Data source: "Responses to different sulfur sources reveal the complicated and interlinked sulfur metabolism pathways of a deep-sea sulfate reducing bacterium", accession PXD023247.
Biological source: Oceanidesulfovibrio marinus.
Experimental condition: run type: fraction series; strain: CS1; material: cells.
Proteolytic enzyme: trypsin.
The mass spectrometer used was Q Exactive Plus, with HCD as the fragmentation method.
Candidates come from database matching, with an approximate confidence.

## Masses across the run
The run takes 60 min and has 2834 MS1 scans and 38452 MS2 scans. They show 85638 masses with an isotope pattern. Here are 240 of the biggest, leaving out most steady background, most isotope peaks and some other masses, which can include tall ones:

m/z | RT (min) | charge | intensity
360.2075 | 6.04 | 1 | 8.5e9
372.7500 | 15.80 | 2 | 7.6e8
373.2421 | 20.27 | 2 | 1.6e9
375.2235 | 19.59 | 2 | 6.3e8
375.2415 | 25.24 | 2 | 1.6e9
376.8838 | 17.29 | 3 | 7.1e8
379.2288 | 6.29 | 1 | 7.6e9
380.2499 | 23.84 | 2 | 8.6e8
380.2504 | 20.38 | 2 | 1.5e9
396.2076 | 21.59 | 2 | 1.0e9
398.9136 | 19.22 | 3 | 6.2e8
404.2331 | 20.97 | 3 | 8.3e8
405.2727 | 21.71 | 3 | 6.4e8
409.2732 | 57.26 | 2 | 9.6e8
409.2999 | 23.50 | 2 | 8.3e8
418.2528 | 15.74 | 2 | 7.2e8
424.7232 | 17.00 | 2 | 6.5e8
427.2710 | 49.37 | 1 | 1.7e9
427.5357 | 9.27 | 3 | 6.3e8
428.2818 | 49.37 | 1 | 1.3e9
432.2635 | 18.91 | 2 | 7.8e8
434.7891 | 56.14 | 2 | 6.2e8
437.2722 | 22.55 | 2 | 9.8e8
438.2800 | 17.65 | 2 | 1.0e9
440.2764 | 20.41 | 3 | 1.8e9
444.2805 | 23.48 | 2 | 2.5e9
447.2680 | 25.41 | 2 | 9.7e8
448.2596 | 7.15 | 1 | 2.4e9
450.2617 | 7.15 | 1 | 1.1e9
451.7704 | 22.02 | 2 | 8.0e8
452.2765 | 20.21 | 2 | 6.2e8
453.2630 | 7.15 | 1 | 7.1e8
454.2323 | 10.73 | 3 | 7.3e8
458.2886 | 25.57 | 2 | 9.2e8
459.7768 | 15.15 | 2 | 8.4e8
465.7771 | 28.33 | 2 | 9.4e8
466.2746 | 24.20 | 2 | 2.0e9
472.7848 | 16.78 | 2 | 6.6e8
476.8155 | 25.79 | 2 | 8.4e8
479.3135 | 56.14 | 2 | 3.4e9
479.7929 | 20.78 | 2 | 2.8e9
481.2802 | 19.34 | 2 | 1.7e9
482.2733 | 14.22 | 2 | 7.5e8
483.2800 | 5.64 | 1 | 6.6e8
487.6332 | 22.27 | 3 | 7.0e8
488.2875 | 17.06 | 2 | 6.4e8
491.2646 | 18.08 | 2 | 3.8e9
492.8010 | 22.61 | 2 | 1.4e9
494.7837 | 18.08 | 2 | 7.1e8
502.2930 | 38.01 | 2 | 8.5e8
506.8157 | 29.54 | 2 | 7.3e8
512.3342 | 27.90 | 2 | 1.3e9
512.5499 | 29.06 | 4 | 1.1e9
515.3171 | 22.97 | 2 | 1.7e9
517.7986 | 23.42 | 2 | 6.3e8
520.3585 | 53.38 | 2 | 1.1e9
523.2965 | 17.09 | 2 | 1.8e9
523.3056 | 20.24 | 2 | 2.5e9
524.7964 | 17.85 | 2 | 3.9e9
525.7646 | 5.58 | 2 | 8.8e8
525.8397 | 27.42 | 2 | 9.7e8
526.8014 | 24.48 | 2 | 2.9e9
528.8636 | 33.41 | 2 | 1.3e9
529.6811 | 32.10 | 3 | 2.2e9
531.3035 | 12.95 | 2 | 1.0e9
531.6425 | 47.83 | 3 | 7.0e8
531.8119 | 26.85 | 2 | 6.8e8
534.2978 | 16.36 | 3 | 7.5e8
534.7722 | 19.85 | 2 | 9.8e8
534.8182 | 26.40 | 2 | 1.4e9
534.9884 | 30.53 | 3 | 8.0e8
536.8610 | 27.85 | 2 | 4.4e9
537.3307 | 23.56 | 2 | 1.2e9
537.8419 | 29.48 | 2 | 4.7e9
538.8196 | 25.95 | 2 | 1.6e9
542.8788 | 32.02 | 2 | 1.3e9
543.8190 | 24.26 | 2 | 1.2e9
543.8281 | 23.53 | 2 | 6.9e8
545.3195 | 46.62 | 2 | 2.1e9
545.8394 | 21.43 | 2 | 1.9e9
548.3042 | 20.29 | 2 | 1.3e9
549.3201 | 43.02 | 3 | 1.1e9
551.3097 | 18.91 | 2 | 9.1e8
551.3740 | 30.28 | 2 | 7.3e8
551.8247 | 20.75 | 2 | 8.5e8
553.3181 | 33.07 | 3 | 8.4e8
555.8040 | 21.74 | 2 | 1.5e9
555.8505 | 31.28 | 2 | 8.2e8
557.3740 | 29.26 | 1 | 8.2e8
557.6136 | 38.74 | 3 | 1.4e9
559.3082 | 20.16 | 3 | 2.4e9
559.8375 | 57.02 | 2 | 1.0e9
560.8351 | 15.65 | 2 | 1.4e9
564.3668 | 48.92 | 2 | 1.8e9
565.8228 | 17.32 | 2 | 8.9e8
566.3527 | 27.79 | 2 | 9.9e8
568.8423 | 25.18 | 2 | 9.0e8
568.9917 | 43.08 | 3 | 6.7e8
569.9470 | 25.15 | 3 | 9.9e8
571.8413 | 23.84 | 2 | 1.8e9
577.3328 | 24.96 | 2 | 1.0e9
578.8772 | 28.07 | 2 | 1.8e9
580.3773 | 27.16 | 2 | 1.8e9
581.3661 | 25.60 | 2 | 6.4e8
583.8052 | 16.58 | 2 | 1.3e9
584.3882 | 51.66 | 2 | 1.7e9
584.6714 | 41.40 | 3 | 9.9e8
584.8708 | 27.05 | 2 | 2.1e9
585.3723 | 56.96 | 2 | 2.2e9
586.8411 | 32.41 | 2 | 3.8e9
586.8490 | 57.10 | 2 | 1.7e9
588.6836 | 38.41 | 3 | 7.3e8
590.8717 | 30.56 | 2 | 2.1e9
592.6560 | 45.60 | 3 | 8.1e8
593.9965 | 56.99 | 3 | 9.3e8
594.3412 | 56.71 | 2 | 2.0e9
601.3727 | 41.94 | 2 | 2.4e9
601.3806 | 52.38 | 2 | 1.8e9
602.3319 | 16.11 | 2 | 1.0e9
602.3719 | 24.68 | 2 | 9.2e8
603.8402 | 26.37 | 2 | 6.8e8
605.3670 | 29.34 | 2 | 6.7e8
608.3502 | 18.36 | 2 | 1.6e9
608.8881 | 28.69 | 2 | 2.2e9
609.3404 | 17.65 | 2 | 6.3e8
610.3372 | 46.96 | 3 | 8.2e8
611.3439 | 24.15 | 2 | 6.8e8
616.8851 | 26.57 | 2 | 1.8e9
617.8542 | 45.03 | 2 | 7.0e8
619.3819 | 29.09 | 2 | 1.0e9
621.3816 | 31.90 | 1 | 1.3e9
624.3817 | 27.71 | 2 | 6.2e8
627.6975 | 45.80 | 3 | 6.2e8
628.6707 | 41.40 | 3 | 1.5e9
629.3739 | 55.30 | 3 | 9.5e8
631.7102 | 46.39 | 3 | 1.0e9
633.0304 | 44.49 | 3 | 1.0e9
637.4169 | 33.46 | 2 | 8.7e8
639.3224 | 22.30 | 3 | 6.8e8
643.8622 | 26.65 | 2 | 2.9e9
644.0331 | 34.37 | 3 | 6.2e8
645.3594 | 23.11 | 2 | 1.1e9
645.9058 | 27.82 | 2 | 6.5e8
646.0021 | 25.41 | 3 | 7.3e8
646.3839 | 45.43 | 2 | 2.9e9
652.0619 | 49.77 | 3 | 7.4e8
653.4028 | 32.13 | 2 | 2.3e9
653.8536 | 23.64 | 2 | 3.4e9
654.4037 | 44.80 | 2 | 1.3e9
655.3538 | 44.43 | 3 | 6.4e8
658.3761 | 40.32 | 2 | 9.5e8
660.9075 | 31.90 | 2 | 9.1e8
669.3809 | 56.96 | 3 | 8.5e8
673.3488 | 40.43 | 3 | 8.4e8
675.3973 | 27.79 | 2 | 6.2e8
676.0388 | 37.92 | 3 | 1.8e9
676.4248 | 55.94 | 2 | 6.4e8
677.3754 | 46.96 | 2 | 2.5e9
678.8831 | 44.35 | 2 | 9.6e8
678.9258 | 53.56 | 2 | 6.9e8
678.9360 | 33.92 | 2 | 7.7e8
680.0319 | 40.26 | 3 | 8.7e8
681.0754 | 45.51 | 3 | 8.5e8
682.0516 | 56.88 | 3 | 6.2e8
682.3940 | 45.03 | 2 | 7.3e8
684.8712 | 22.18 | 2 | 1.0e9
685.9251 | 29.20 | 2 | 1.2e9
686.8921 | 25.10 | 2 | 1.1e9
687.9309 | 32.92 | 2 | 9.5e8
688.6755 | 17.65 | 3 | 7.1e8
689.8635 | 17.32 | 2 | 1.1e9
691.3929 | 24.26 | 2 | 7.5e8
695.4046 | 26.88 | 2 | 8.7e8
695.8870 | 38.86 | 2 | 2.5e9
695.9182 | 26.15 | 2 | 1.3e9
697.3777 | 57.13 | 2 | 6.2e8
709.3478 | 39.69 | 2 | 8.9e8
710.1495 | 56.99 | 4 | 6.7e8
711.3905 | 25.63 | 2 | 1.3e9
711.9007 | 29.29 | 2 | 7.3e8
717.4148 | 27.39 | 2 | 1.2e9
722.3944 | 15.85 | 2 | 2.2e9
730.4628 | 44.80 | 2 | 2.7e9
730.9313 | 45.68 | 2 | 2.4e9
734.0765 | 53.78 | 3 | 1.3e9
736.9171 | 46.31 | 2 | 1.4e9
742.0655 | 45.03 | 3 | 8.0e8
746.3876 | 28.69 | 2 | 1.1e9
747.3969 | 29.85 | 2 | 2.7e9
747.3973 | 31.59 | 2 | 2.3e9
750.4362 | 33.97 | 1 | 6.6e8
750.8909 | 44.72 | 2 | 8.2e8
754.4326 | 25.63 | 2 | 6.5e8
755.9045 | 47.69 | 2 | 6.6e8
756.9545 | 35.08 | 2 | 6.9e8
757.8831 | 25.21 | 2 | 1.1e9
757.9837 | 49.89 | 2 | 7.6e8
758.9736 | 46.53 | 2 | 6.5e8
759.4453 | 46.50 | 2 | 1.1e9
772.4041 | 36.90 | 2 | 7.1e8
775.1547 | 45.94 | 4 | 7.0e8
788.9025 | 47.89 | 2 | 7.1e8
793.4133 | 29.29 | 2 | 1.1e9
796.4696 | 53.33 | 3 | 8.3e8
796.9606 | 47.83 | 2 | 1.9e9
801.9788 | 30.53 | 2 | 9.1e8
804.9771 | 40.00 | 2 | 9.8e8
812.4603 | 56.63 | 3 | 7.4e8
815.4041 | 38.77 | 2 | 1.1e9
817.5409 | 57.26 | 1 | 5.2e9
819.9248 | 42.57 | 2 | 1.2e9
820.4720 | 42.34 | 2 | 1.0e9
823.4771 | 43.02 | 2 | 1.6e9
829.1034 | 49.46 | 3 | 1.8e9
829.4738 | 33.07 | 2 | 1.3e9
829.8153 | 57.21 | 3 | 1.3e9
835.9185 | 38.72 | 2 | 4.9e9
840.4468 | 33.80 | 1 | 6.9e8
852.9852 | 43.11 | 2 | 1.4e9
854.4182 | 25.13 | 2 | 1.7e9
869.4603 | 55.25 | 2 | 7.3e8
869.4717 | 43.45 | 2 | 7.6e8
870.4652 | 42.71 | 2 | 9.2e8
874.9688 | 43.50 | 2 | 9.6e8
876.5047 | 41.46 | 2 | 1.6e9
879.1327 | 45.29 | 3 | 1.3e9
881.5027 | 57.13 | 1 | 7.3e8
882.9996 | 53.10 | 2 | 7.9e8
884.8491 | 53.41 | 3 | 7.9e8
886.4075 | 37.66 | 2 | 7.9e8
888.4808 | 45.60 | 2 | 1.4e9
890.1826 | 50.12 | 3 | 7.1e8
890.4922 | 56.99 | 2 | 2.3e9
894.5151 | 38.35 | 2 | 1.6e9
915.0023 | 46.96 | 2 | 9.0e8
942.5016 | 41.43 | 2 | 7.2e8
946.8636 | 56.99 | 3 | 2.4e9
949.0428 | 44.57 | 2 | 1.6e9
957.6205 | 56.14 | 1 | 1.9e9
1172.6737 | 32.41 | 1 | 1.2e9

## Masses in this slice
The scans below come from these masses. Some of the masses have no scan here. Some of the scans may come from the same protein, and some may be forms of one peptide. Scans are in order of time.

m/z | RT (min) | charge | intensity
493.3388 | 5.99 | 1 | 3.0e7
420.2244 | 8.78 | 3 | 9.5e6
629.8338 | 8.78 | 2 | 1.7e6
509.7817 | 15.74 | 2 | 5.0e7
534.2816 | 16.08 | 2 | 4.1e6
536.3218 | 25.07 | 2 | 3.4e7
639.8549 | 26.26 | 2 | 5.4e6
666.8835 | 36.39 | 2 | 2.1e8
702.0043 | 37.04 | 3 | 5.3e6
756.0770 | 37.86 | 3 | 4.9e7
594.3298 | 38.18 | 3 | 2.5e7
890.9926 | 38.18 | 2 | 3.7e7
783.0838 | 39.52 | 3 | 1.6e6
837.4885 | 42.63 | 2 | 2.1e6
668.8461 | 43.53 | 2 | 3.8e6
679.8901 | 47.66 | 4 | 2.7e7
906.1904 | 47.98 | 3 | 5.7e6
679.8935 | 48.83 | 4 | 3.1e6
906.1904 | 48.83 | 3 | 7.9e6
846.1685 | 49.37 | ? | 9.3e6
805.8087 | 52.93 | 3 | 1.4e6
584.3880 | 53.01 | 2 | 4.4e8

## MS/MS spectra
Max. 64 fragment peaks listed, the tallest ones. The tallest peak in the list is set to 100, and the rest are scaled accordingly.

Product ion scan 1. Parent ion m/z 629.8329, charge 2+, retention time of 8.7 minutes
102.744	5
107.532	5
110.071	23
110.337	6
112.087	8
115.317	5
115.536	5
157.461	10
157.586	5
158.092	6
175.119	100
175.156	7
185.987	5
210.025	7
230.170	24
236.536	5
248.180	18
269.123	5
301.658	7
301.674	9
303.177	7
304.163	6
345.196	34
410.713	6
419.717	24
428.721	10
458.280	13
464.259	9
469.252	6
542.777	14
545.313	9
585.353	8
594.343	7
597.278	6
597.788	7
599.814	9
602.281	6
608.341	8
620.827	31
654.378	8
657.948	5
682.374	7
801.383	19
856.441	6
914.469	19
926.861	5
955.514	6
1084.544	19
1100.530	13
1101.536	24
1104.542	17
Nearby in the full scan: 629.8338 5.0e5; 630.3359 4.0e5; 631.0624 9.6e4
Peptide call: (tmt)-DISHSSVER
Match confidence: almost certain, 99%
Competing matches: none in contention
Fragment assignments:
immonium H: 110.071
immonium R-17: 112.087
y1-17: 158.092
y1: 175.119
whole tag: 230.170
y2: 304.163
b1: 345.196
b6-18^2+: 419.717
b6^2+: 428.721
b2: 458.280
b7-18^2+: 469.252
b8^2+: 542.777
b3: 545.313
prec-18^2+: 620.827
a4: 654.378
b4: 682.374
y7: 801.383
b6: 856.441
y8: 914.469
b7: 955.514
b8: 1084.544

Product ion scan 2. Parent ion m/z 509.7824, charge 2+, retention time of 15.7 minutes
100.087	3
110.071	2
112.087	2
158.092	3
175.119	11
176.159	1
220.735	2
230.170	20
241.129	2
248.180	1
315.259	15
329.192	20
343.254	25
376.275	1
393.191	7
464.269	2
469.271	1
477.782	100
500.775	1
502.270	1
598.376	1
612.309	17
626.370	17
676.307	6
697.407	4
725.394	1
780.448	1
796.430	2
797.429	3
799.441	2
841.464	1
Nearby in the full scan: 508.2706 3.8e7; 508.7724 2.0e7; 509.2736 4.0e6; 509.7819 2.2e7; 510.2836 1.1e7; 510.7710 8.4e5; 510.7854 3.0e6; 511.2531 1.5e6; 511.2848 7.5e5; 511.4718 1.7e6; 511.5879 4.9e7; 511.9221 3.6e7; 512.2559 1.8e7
Peptide call: (tmt)-IPADAM(ox)R
Match confidence: almost certain, 99%
Competing matches: none in contention
Fragment assignments:
immonium R-17: 112.087
y1-17: 158.092
y1: 175.119
whole tag: 230.170
a1: 315.259
y3-64: 329.192
b1: 343.254
y3: 393.191
prec-64^2+: 477.782
prec-18^2+: 500.775
a4: 598.376
y6-64: 612.309
b4: 626.370
y6: 676.307
b5: 697.407
b6-64: 780.448

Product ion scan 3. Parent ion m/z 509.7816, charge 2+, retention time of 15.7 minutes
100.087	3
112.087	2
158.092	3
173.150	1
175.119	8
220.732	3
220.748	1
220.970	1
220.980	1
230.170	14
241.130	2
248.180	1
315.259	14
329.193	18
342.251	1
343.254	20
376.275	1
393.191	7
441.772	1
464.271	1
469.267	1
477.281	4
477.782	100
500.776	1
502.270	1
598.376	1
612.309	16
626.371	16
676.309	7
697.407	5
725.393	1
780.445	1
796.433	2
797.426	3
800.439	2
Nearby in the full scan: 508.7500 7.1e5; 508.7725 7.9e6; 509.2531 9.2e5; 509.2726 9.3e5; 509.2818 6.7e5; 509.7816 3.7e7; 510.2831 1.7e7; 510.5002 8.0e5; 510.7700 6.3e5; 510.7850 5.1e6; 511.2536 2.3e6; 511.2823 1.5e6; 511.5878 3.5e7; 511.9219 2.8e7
The same precursor as scan 2 and at about the same time. Recurring here: scan 2's b1, b4, b5, y1, y3 and y6.
Peptide call: (tmt)-IPADAM(ox)R
Match confidence: almost certain, 98%
Competing matches: none in contention
Fragment assignments:
immonium R-17: 112.087
y1-17: 158.092
y1: 175.119
whole tag: 230.170
a1: 315.259
y3-64: 329.193
b1: 343.254
y3: 393.191
prec-64^2+: 477.782
prec-18^2+: 500.776
a4: 598.376
y6-64: 612.309
b4: 626.371
y6: 676.309
b5: 697.407
b6-64: 780.445

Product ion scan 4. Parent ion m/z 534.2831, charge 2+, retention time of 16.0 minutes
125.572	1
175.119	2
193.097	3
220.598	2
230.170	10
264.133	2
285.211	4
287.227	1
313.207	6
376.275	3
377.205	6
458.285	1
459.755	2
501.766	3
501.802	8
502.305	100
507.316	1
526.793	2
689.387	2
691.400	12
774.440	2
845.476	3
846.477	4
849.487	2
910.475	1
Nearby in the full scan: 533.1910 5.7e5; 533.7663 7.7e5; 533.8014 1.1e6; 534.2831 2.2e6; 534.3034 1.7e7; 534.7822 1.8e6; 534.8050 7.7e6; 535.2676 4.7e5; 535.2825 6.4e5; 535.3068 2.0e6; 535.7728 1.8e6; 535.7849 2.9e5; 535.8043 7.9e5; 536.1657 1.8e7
Peptide call: (tmt)-SVLC(cam)M(ox)GR
Match confidence: highly likely, 90%
Competing matches: none in contention
Fragment assignments:
y1: 175.119
whole tag: 230.170
b4: 689.387

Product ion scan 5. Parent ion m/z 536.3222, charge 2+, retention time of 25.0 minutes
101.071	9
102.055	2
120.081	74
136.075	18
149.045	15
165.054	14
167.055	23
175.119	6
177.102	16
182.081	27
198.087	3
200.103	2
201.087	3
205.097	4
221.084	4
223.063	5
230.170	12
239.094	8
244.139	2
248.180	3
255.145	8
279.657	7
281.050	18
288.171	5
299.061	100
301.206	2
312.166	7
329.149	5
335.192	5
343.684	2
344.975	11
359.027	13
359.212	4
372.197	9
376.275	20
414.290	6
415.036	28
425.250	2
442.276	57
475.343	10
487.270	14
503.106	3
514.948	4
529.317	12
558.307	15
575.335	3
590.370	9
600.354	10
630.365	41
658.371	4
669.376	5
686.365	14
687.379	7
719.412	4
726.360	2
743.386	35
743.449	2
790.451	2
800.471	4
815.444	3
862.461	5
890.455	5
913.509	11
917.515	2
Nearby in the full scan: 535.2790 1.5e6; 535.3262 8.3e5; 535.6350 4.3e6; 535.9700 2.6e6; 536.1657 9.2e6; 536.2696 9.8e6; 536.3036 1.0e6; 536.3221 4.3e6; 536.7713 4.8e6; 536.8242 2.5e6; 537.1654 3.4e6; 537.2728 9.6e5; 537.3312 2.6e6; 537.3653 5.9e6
Peptide call: (tmt)-AESLGIPR
Match confidence: about even, 55%
Competing matches: none in contention
Fragment assignments:
immonium E: 102.055
y1: 175.119
whole tag: 230.170
y2-17: 255.145
b1: 301.206
y4-17: 425.250
y4: 442.276
b4: 630.365
b5-18: 669.376
b5: 687.379
b6: 800.471

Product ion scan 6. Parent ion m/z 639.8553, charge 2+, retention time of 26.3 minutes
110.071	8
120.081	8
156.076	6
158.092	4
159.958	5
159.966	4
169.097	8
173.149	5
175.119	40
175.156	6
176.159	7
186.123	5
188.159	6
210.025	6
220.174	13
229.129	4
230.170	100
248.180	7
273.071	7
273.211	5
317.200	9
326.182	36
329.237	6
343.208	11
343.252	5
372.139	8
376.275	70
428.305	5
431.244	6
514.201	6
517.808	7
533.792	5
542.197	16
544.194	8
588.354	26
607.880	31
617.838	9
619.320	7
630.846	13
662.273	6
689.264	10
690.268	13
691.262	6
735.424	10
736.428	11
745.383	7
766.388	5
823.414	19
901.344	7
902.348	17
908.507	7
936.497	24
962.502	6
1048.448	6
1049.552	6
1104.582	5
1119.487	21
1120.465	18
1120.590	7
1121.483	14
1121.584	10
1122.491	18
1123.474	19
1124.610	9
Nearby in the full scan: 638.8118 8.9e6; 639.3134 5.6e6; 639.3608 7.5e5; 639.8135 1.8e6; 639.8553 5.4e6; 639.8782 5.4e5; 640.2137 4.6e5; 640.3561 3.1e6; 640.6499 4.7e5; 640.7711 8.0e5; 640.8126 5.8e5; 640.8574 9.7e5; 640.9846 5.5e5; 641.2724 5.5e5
Peptide call: (tmt)-SNTSFGLPAR
Match confidence: almost certain, 99%
Competing matches: none in contention
Fragment assignments:
immonium F: 120.081
y1-17: 158.092
y1: 175.119
y2-17: 229.129
whole tag: 230.170
b1: 317.200
y3-17: 326.182
y3: 343.208
b2: 431.244
b4: 619.320
prec-18^2+: 630.846
b5: 766.388
b6: 823.414
a7: 908.507
b7: 936.497
y9: 962.502
b9: 1104.582

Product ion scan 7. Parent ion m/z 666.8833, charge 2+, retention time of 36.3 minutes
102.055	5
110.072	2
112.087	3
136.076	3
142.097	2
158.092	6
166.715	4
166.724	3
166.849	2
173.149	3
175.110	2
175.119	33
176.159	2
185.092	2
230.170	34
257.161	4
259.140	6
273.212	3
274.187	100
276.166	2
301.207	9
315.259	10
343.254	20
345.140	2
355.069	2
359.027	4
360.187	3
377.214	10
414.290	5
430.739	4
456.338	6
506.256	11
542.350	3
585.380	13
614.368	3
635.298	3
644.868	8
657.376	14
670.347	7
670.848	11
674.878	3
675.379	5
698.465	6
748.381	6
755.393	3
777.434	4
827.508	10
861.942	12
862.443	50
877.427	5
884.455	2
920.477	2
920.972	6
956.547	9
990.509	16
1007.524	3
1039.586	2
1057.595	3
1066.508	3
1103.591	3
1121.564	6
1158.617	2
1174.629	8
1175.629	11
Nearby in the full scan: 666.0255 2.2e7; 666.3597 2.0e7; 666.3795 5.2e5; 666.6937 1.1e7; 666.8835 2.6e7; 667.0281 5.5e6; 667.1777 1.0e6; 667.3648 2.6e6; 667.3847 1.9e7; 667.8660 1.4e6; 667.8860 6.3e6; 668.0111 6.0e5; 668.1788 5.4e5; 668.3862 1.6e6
Peptide call: (tmt)-ILEIEETTR
Match confidence: almost certain, 99%
Competing matches: none in contention
Fragment assignments:
immonium E: 102.055
immonium R-17: 112.087
y1-17: 158.092
y1: 175.119
whole tag: 230.170
y2-17: 259.140
y2: 276.166
a1: 315.259
b1: 343.254
y3-17: 360.187
y3: 377.214
b2: 456.338
y4: 506.256
b3: 585.380
y5: 635.298
b4: 698.465
y6: 748.381
b5: 827.508
y7: 877.427
b6: 956.547
y8: 990.509
b7-18: 1039.586
b7: 1057.595

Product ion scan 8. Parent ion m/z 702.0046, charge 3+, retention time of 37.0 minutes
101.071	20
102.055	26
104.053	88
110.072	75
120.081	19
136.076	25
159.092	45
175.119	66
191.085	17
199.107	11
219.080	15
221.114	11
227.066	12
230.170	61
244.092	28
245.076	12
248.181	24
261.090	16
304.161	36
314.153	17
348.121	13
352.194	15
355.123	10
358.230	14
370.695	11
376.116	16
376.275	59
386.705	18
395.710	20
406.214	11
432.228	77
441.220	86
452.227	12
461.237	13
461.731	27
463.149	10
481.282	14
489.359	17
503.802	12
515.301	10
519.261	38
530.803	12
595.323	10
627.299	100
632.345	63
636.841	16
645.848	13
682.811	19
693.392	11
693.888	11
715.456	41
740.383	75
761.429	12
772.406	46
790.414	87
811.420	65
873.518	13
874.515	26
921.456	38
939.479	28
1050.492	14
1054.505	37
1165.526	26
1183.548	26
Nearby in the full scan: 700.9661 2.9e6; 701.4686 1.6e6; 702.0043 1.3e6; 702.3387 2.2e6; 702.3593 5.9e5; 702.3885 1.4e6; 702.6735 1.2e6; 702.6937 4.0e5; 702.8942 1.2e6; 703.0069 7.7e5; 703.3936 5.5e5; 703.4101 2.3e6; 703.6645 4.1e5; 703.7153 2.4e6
Peptide call: (tmt)-SN(deam)SLASMEDQALWHER
Match confidence: almost certain, 98%
Competing matches: none in contention
Fragment assignments:
immonium Q: 101.071
immonium E: 102.055
immonium M: 104.053
immonium H: 110.072
immonium W: 159.092
y1: 175.119
SM-28 internal: 191.085
SM internal: 219.080
y3^2+: 221.114
ED-18 internal: 227.066
whole tag: 230.170
DQ internal: 244.092
ED internal: 245.076
ME internal: 261.090
y2: 304.161
y4^2+: 314.153
SME internal: 348.121
y5^2+: 370.695
MED internal: 376.116
y6^2+: 406.214
b2: 432.228
y3: 441.220
y7-18^2+: 461.237
y7-17^2+: 461.731
SMED internal: 463.149
b3: 519.261
y4: 627.299
b4: 632.345
y5: 740.383
b6-18: 772.406
b6: 790.414
y6: 811.420
b7: 921.456
y7: 939.479
b8: 1050.492
y8: 1054.505
b9: 1165.526
y9: 1183.548

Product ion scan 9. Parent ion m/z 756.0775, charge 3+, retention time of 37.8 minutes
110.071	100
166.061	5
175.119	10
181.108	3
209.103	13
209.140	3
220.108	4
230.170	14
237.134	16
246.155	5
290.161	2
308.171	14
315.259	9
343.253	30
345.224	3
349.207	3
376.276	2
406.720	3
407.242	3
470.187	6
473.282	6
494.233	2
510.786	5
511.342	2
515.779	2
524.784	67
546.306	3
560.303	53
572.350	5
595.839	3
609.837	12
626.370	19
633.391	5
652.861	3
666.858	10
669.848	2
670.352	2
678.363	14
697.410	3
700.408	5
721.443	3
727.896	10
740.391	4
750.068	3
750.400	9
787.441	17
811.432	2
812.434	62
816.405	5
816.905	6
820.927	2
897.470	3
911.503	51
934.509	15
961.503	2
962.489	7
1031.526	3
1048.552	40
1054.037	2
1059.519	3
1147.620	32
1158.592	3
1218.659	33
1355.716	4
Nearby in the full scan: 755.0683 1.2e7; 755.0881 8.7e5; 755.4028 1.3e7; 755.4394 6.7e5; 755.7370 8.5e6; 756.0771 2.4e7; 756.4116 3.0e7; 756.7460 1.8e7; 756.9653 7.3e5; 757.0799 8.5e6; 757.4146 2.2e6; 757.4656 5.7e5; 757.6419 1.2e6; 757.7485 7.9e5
Peptide call: (tmt)-LPADADVHAVNFSQVQVAR
Match confidence: almost certain, 99%
Competing matches: none in contention
Fragment assignments:
immonium H: 110.071
y1: 175.119
HA-28 internal: 181.108
HA internal: 209.103
VH-28 internal: 209.140
whole tag: 230.170
VH internal: 237.134
y2: 246.155
VHA internal: 308.171
a1: 315.259
b1: 343.253
y3: 345.224
VHAV internal: 407.242
PADAD internal: 470.187
y4: 473.282
b3: 511.342
b8-18^2+: 515.779
b8^2+: 524.784
b9^2+: 560.303
y5: 572.350
b10^2+: 609.837
b4: 626.370
b11^2+: 666.858
y12-17^2+: 669.848
y12-17^2+ isotope: 670.352
y12^2+: 678.363
b5: 697.410
y6: 700.408
y13^2+: 727.896
b12^2+: 740.391
prec-18^3+: 750.068
prec-17^3+: 750.400
y7: 787.441
b6: 812.434
y15^2+: 820.927
b15^2+: 897.470
b7: 911.503
y8: 934.509
b16^2+: 961.503
y18^2+: 962.489
y9-17: 1031.526
b8: 1048.552
y10: 1147.620
b10: 1218.659
y12: 1355.716

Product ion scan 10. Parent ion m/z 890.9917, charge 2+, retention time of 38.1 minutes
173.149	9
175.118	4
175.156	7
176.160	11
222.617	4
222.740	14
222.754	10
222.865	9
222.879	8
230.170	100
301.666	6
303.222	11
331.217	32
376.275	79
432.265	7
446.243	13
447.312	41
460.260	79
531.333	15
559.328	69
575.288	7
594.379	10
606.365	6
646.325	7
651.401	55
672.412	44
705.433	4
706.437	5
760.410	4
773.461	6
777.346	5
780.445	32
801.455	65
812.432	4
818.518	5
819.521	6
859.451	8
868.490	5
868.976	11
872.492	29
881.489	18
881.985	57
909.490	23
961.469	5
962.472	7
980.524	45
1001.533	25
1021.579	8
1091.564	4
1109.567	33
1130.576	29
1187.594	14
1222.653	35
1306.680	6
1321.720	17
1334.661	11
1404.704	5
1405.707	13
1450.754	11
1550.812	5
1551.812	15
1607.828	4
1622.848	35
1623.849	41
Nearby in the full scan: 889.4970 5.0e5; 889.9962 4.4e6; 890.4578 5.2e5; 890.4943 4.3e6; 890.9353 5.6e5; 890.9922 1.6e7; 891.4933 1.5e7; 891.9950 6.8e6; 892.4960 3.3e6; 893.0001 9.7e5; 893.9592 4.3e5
Peptide call: (tmt)-TEVLEAEEGFAK(tmt)
Match confidence: almost certain, 99%
Competing matches: none in contention
Fragment assignments:
whole tag: 230.170
a1: 303.222
b1: 331.217
y1: 376.275
a2: 432.265
y6-18^2+: 446.243
y2: 447.312
b2: 460.260
a3: 531.333
b3: 559.328
y3: 594.379
y4: 651.401
b4: 672.412
a5: 773.461
y5: 780.445
b5: 801.455
b6: 872.492
prec-18^2+: 881.985
y6: 909.490
y7: 980.524
b7: 1001.533
y8-18: 1091.564
y8: 1109.567
b8: 1130.576
b9: 1187.594
y9: 1222.653
a10: 1306.680
y10: 1321.720
b10: 1334.661
b11: 1405.707
y11: 1450.754

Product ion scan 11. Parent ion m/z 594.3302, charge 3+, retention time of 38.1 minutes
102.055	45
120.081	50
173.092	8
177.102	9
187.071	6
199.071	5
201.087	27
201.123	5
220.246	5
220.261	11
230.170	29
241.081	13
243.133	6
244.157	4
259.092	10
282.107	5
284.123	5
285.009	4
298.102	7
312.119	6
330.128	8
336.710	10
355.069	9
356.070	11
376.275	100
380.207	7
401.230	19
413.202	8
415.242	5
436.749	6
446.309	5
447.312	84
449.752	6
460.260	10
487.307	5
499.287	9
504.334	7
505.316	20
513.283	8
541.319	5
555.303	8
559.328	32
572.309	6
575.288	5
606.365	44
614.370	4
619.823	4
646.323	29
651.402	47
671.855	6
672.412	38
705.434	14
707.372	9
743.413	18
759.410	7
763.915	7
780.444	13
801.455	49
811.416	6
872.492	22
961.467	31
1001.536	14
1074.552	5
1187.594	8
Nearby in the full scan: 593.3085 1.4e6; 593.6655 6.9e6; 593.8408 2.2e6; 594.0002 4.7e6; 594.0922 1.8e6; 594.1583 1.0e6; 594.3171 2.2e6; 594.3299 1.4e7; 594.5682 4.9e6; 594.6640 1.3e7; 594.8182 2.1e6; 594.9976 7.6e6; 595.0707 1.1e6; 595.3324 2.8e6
Same neutral mass as scan 10, in a different charge state and at about the same time. Shared peaks include scan 10's b5, b6, b7, b9, y1, y2, y4 and y5.
Peptide call: (tmt)-TEVLEAEEGFAK(tmt)
Match confidence: almost certain, 99%
Competing matches: none in contention
Fragment assignments:
immonium E: 102.055
immonium F: 120.081
EA-28 internal: 173.092
EG internal: 187.071
EA internal: 201.087
whole tag: 230.170
EE-18 internal: 241.081
LE internal: 243.133
EE internal: 259.092
EAE-18 internal: 312.119
EAE internal: 330.128
y1: 376.275
y2: 447.312
b2: 460.260
b3-18: 541.319
b3: 559.328
y4: 651.402
b4: 672.412
y5: 780.444
b5: 801.455
b6: 872.492
b7: 1001.536
b9: 1187.594

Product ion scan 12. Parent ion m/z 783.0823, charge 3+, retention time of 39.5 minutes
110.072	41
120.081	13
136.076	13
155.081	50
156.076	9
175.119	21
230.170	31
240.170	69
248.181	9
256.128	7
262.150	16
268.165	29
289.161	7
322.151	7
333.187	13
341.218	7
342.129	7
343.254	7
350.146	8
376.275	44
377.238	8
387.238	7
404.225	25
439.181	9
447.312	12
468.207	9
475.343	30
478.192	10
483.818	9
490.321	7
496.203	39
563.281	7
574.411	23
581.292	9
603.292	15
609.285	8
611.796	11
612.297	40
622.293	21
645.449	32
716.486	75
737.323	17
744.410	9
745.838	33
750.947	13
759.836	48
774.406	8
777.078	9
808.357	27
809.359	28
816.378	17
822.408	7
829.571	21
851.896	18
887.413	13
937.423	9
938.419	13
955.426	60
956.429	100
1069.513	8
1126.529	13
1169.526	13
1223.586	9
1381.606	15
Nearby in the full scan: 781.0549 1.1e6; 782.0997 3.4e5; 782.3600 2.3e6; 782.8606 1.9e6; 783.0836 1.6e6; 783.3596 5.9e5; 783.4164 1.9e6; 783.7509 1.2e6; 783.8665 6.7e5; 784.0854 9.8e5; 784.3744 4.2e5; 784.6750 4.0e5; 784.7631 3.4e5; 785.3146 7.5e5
Peptide call: (tmt)-FLGGC(cam)C(cam)GTSPDHIAAVVK(tmt)
Match confidence: almost certain, 99%
Competing matches: none in contention
Fragment assignments:
immonium H: 110.072
immonium F: 120.081
whole tag: 230.170
AAVV internal: 341.218
PDH internal: 350.146
y1: 376.275
b1: 377.238
y2: 475.343
y7^2+: 483.818
b2: 490.321
y3: 574.411
y4: 645.449
y5: 716.486
b12^2+: 759.836
prec-18^3+: 777.078
b13^2+: 816.378
y6: 829.571
b14^2+: 851.896
b15^2+: 887.413
b9: 1169.526
b11: 1381.606

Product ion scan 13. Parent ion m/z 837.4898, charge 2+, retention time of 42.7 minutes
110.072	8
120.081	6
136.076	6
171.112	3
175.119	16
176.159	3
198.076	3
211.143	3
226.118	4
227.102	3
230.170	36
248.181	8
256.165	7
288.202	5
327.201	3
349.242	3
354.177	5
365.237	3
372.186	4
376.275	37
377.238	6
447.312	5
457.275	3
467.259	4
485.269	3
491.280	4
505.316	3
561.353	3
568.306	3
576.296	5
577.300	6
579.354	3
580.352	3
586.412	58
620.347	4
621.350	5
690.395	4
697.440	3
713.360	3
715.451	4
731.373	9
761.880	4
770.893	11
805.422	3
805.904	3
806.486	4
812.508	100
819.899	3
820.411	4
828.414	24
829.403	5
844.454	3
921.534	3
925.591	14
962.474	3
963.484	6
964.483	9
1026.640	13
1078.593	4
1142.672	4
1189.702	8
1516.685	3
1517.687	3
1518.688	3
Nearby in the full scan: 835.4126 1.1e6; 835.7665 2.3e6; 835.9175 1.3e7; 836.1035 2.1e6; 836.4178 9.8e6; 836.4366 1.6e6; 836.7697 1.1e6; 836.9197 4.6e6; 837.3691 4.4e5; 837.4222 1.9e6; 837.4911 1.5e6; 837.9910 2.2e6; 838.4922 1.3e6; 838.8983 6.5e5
Peptide call: unassigned

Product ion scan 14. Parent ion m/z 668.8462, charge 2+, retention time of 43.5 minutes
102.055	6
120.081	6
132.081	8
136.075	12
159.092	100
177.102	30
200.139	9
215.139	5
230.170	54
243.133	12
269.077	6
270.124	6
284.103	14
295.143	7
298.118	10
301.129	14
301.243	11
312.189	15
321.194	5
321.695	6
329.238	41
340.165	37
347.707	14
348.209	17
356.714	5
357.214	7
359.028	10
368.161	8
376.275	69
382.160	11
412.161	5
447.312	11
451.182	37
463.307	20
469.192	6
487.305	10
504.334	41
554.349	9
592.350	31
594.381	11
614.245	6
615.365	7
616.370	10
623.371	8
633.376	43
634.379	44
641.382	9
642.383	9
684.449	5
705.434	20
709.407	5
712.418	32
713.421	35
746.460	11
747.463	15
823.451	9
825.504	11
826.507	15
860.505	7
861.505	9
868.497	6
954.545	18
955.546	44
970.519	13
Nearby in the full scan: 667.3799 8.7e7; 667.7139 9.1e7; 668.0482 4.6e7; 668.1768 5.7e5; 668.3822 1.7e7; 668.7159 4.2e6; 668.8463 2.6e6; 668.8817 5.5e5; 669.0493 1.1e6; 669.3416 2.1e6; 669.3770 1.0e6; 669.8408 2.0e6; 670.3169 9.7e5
Peptide call: unknown
A peptide near this m/z would explain some peaks: (tmt)-VPQSAIEWNIEQK(tmt) [z=3] - y1 376.275, y2 504.334, b3 554.349, y3 633.376, b4 641.382, b5 712.418, y4 746.460, b6 825.504, y5 860.505, b7 954.545

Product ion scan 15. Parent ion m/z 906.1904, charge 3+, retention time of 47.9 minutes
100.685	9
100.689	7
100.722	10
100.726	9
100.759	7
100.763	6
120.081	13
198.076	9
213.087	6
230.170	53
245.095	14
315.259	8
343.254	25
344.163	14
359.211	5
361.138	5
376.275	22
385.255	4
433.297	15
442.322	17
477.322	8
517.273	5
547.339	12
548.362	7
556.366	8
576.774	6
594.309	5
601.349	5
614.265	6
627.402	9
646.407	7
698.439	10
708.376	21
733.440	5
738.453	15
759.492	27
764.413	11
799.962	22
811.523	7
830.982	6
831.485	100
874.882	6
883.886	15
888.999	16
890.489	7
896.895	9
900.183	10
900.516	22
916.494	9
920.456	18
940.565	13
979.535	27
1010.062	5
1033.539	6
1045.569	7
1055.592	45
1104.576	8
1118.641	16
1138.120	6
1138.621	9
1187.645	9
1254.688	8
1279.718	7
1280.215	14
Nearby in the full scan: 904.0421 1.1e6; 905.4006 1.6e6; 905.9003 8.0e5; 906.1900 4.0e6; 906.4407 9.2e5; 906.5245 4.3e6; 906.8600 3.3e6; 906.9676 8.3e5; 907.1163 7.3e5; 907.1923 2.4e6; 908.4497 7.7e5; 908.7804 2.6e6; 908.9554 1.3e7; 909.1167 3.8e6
Peptide call: (tmt)-LVNAALEN(deam)GEK(tmt)PFDIVNGK(tmt)
Match confidence: almost certain, 99%
Competing matches: none in contention
Fragment assignments:
immonium F: 120.081
whole tag: 230.170
a1: 315.259
b1: 343.254
y1: 376.275
y2: 433.297
b2: 442.322
y3: 547.339
b3: 556.366
b4: 627.402
y4: 646.407
b5: 698.439
y9^2+: 738.453
y5: 759.492
b11^2+: 799.962
b6: 811.523
y11^2+: 831.485
y12^2+: 888.999
prec-18^3+: 900.183
prec-17^3+: 900.516
b7: 940.565
b14^2+: 979.535
y14^2+: 1010.062
b8: 1055.592
y8: 1118.641
y17^2+: 1138.120
y17^2+ isotope: 1138.621
y18^2+: 1187.645

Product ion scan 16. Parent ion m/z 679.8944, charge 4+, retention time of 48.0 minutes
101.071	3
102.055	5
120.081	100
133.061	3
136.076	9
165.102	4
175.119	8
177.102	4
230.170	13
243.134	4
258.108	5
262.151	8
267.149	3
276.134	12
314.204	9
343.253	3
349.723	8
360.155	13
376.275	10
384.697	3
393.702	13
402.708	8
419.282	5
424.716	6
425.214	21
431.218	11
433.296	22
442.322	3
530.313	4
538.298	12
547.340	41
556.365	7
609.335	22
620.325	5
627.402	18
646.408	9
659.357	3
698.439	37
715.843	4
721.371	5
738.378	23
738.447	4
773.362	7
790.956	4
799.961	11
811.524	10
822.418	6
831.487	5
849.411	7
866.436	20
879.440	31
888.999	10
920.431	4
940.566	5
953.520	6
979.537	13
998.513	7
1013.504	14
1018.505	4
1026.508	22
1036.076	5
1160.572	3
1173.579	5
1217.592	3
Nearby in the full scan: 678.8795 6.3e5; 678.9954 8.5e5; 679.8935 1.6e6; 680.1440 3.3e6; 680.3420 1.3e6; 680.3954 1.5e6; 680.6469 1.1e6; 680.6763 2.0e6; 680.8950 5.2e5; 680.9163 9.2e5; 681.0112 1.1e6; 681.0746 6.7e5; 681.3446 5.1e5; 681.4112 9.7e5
The same neutral mass as scan 15, in a different charge state and at about the same time. Recurring here: that scan's b14^2+, y1, y2, y3, y4, y9^2+, y11^2+ and y12^2+.
Peptide call: (tmt)-LVNAALEN(deam)GEK(tmt)PFDIVNGK(tmt)
Match confidence: almost certain, 98%
Competing matches: none in contention
Fragment assignments:
immonium E: 102.055
immonium F: 120.081
whole tag: 230.170
LE internal: 243.134
b1: 343.253
PFD internal: 360.155
y1: 376.275
y2: 433.296
b2: 442.322
y3-17: 530.313
y3: 547.340
b3: 556.365
b4: 627.402
y4: 646.408
N(deam)GEK(tmt) internal: 659.357
b5: 698.439
y9^2+: 738.447
b11-18^2+: 790.956
b11^2+: 799.961
b6: 811.524
y11^2+: 831.487
y12^2+: 888.999
b7: 940.566
y13^2+: 953.520
b14^2+: 979.537
b15^2+: 1036.076

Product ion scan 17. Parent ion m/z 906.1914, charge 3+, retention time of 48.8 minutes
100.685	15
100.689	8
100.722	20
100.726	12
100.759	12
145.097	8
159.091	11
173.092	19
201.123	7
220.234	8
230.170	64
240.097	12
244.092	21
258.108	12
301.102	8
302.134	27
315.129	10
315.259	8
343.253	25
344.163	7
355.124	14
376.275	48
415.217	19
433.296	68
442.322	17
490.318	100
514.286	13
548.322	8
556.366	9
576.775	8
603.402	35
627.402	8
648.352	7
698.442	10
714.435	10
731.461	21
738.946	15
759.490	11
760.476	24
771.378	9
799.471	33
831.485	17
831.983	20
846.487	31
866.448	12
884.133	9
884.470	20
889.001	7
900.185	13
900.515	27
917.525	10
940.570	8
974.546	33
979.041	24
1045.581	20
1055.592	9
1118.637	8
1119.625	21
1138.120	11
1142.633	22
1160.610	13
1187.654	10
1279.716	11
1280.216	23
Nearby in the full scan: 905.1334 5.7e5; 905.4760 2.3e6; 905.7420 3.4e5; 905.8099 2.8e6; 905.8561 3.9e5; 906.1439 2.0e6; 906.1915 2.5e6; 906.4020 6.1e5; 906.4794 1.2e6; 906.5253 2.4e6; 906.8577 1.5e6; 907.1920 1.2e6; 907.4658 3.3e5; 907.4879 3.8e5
The same precursor as scan 15. A modification may sit on another residue here, which would move the fragments between the two sites. The peaks in common include scan 15's b4, b5, b7, y1, y2, y12^2+, y17^2+ and y18^2+.
Peptide call: (tmt)-LVNAALENGEK(tmt)PFDIVN(deam)GK(tmt)
Match confidence: almost certain, 99%
Competing matches: none in contention
Fragment assignments:
whole tag: 230.170
a1: 315.259
b1: 343.253
y1: 376.275
y2: 433.296
b2: 442.322
y3: 548.322
b3: 556.366
b4: 627.402
b5: 698.442
y9^2+: 738.946
y5: 760.476
b11^2+: 799.471
y11^2+: 831.983
y12^2+: 889.001
prec-18^3+: 900.185
prec-17^3+: 900.515
b7: 940.570
b14^2+: 979.041
y15^2+: 1045.581
y8: 1119.625
y17^2+: 1138.120
b17^2+: 1142.633
y18^2+: 1187.654

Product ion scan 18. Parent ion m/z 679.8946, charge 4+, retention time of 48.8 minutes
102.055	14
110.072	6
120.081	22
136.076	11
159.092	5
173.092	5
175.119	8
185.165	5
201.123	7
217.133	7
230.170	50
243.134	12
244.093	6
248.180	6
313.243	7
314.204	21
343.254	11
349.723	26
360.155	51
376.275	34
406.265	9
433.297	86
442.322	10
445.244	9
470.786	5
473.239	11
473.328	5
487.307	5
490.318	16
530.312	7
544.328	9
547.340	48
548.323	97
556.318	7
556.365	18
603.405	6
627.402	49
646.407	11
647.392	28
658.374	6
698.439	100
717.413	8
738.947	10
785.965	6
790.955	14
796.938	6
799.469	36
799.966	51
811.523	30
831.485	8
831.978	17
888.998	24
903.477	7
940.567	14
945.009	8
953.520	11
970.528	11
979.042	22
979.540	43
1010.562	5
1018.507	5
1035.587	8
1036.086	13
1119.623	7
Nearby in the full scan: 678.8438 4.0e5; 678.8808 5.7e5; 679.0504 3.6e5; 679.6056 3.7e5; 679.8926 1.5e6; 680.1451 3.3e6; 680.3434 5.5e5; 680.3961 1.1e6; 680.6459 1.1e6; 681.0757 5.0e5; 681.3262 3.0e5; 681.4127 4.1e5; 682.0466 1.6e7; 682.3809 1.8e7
Same neutral mass as scan 15, in a different charge state. A modification may sit on another residue here, which would move the fragments between the two sites. Recurring here: scan 15's b3, b4, b5, b6, b7, y1, y2 and y12^2+.
Peptide call: (tmt)-LVNAALENGEK(tmt)PFDIVN(deam)GK(tmt)
Match confidence: highly likely, 95%
Competing matches: none in contention
Fragment assignments:
immonium E: 102.055
immonium F: 120.081
whole tag: 230.170
LE internal: 243.134
EN internal: 244.093
b1: 343.254
PFD internal: 360.155
y1: 376.275
y2: 433.297
b2: 442.322
PFDI internal: 473.239
EK(tmt) internal: 487.307
y3-18: 530.312
GEK(tmt) internal: 544.328
y3: 548.323
b3: 556.365
b4: 627.402
y4: 647.392
NGEK(tmt) internal: 658.374
b5: 698.439
K(tmt)PFD internal: 717.413
y9^2+: 738.947
b11-17^2+: 790.955
b11^2+: 799.469
b11^2+ isotope: 799.966
b6: 811.523
y11^2+: 831.978
y12^2+: 888.998
b7: 940.567
y13-17^2+: 945.009
y13^2+: 953.520
b14-17^2+: 970.528
b14^2+: 979.042
b14^2+ isotope: 979.540
b15^2+: 1035.587
b15^2+ isotope: 1036.086
y8: 1119.623

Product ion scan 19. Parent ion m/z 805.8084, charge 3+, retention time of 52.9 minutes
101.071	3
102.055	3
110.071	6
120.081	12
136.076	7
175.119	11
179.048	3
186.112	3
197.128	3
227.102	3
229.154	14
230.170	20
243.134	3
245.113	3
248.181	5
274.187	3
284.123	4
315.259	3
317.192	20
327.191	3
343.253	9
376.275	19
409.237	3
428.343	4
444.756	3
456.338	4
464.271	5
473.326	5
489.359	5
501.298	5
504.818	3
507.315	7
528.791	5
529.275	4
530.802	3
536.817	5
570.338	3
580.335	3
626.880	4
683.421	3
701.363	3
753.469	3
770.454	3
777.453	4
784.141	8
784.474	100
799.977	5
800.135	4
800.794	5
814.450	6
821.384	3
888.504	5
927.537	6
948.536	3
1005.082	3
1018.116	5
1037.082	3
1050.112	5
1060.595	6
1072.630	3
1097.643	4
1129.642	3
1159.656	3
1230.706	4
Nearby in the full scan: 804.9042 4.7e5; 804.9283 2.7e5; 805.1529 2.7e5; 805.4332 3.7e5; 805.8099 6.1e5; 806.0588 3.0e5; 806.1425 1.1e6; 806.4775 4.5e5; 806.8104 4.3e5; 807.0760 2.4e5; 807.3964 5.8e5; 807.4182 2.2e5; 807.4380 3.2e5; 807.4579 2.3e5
Peptide call: (tmt)-LIM(ox)VDALALAVSSK(tmt)PDAAR
Match confidence: almost certain, 99%
Competing matches: none in contention
Fragment assignments:
y1: 175.119
whole tag: 230.170
PDA internal: 284.123
a1: 315.259
y3: 317.192
b1: 343.253
a2: 428.343
b2: 456.338
y5: 529.275
y8^2+: 530.802
y9^2+: 580.335
b5-64: 753.469
prec-64^3+: 784.474
y14^2+: 799.977
prec-17^3+: 800.135
b6: 888.504
y18-64^2+: 1005.082
y18^2+: 1037.082
b16^2+: 1050.112
y8: 1060.595
b8: 1072.630
y9: 1159.656
y10: 1230.706

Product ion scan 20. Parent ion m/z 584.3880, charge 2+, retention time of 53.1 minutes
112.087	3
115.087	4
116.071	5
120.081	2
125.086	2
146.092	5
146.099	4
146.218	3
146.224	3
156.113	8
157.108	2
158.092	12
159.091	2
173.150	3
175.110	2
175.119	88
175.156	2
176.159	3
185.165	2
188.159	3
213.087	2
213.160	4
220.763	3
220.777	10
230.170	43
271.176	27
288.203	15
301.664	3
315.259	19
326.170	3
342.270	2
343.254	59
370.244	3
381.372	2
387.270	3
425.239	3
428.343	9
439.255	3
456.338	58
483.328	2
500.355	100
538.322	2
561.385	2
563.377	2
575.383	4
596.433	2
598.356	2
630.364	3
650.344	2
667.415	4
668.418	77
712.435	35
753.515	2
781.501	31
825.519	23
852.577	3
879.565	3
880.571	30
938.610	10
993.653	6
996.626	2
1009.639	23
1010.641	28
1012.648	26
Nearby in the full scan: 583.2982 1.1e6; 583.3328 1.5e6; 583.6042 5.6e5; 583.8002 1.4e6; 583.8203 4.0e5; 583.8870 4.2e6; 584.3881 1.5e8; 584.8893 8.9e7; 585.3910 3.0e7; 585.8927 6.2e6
Peptide call: (tmt)-LLPDLVLR
Match confidence: almost certain, 99%
Competing matches: none in contention
Fragment assignments:
immonium R-17: 112.087
y1-18: 157.108
y1-17: 158.092
y1: 175.119
LV-28 internal: 185.165
PD internal: 213.087
LV internal: 213.160
whole tag: 230.170
y2-17: 271.176
y2: 288.203
a1: 315.259
LPD internal: 326.170
b1: 343.254
y3-17: 370.244
y3: 387.270
PDLV internal: 425.239
a2: 428.343
LPDL internal: 439.255
b2: 456.338
y4-17: 483.328
y4: 500.355
PDLVL internal: 538.322
prec-18^2+: 575.383
y5-17: 598.356
b4: 668.418
y6: 712.435
b5: 781.501
y7: 825.519
a6: 852.577
b6: 880.571
b7: 993.653

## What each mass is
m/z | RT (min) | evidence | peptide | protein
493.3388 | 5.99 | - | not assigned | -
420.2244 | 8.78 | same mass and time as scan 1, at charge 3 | (tmt)-DISHSSVER | Adenylosuccinate lyase (A0A6P1ZMV8)
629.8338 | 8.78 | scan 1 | (tmt)-DISHSSVER | Adenylosuccinate lyase (A0A6P1ZMV8)
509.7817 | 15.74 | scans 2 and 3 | (tmt)-IPADAM(ox)R | Adenylosuccinate lyase (A0A6P1ZMV8)
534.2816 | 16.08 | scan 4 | (tmt)-SVLC(cam)M(ox)GR | Adenylosuccinate lyase (A0A6P1ZMV8)
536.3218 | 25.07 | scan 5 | (tmt)-AESLGIPR (uncertain) | Methionine synthase (A0ABX6NCH0), if the peptide is right
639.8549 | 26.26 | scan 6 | (tmt)-SNTSFGLPAR | Methionine synthase (A0ABX6NCH0)
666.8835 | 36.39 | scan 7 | (tmt)-ILEIEETTR | Adenylosuccinate lyase (A0A6P1ZMV8)
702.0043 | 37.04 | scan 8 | (tmt)-SN(deam)SLASMEDQALWHER | Adenylosuccinate lyase (A0A6P1ZMV8)
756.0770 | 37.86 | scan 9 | (tmt)-LPADADVHAVNFSQVQVAR | Methionine synthase (A0ABX6NCH0)
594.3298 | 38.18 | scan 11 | (tmt)-TEVLEAEEGFAK(tmt) | Adenylosuccinate lyase (A0A6P1ZMV8)
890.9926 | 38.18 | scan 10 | (tmt)-TEVLEAEEGFAK(tmt) | Adenylosuccinate lyase (A0A6P1ZMV8)
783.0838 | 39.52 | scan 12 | (tmt)-FLGGC(cam)C(cam)GTSPDHIAAVVK(tmt) | Methionine synthase (A0ABX6NCH0)
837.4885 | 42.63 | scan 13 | not assigned | -
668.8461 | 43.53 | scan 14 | not assigned | -
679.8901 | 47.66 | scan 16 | (tmt)-LVNAALEN(deam)GEK(tmt)PFDIVNGK(tmt) | Methionine synthase (A0ABX6NCH0)
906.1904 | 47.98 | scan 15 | (tmt)-LVNAALEN(deam)GEK(tmt)PFDIVNGK(tmt) | Methionine synthase (A0ABX6NCH0)
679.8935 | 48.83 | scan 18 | (tmt)-LVNAALENGEK(tmt)PFDIVN(deam)GK(tmt) | Methionine synthase (A0ABX6NCH0)
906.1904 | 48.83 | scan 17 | (tmt)-LVNAALENGEK(tmt)PFDIVN(deam)GK(tmt) | Methionine synthase (A0ABX6NCH0)
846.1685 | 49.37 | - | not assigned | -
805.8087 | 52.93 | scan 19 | (tmt)-LIM(ox)VDALALAVSSK(tmt)PDAAR | Methionine synthase (A0ABX6NCH0)
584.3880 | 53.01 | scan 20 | (tmt)-LLPDLVLR | Methionine synthase (A0ABX6NCH0)

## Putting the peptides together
- Scans 1, 2, 3, 4, 7, 8, 10 and 11: 6 peptides of Adenylosuccinate lyase (DQK91_03255, A0A6P1ZMV8). These scans cover residues 40-46, 59-67, 133-139, 246-257 and 286-310 of its 432 residues.
- Scans 6, 9, 12, 15, 16, 17, 18, 19 and 20: 6 peptides of Methionine synthase (E8L03_04845, A0ABX6NCH0). These scans cover residues 54-72, 248-265, 355-362, 455-473, 495-504 and 599-617 of its 791 residues. Scan 5 may belong here too.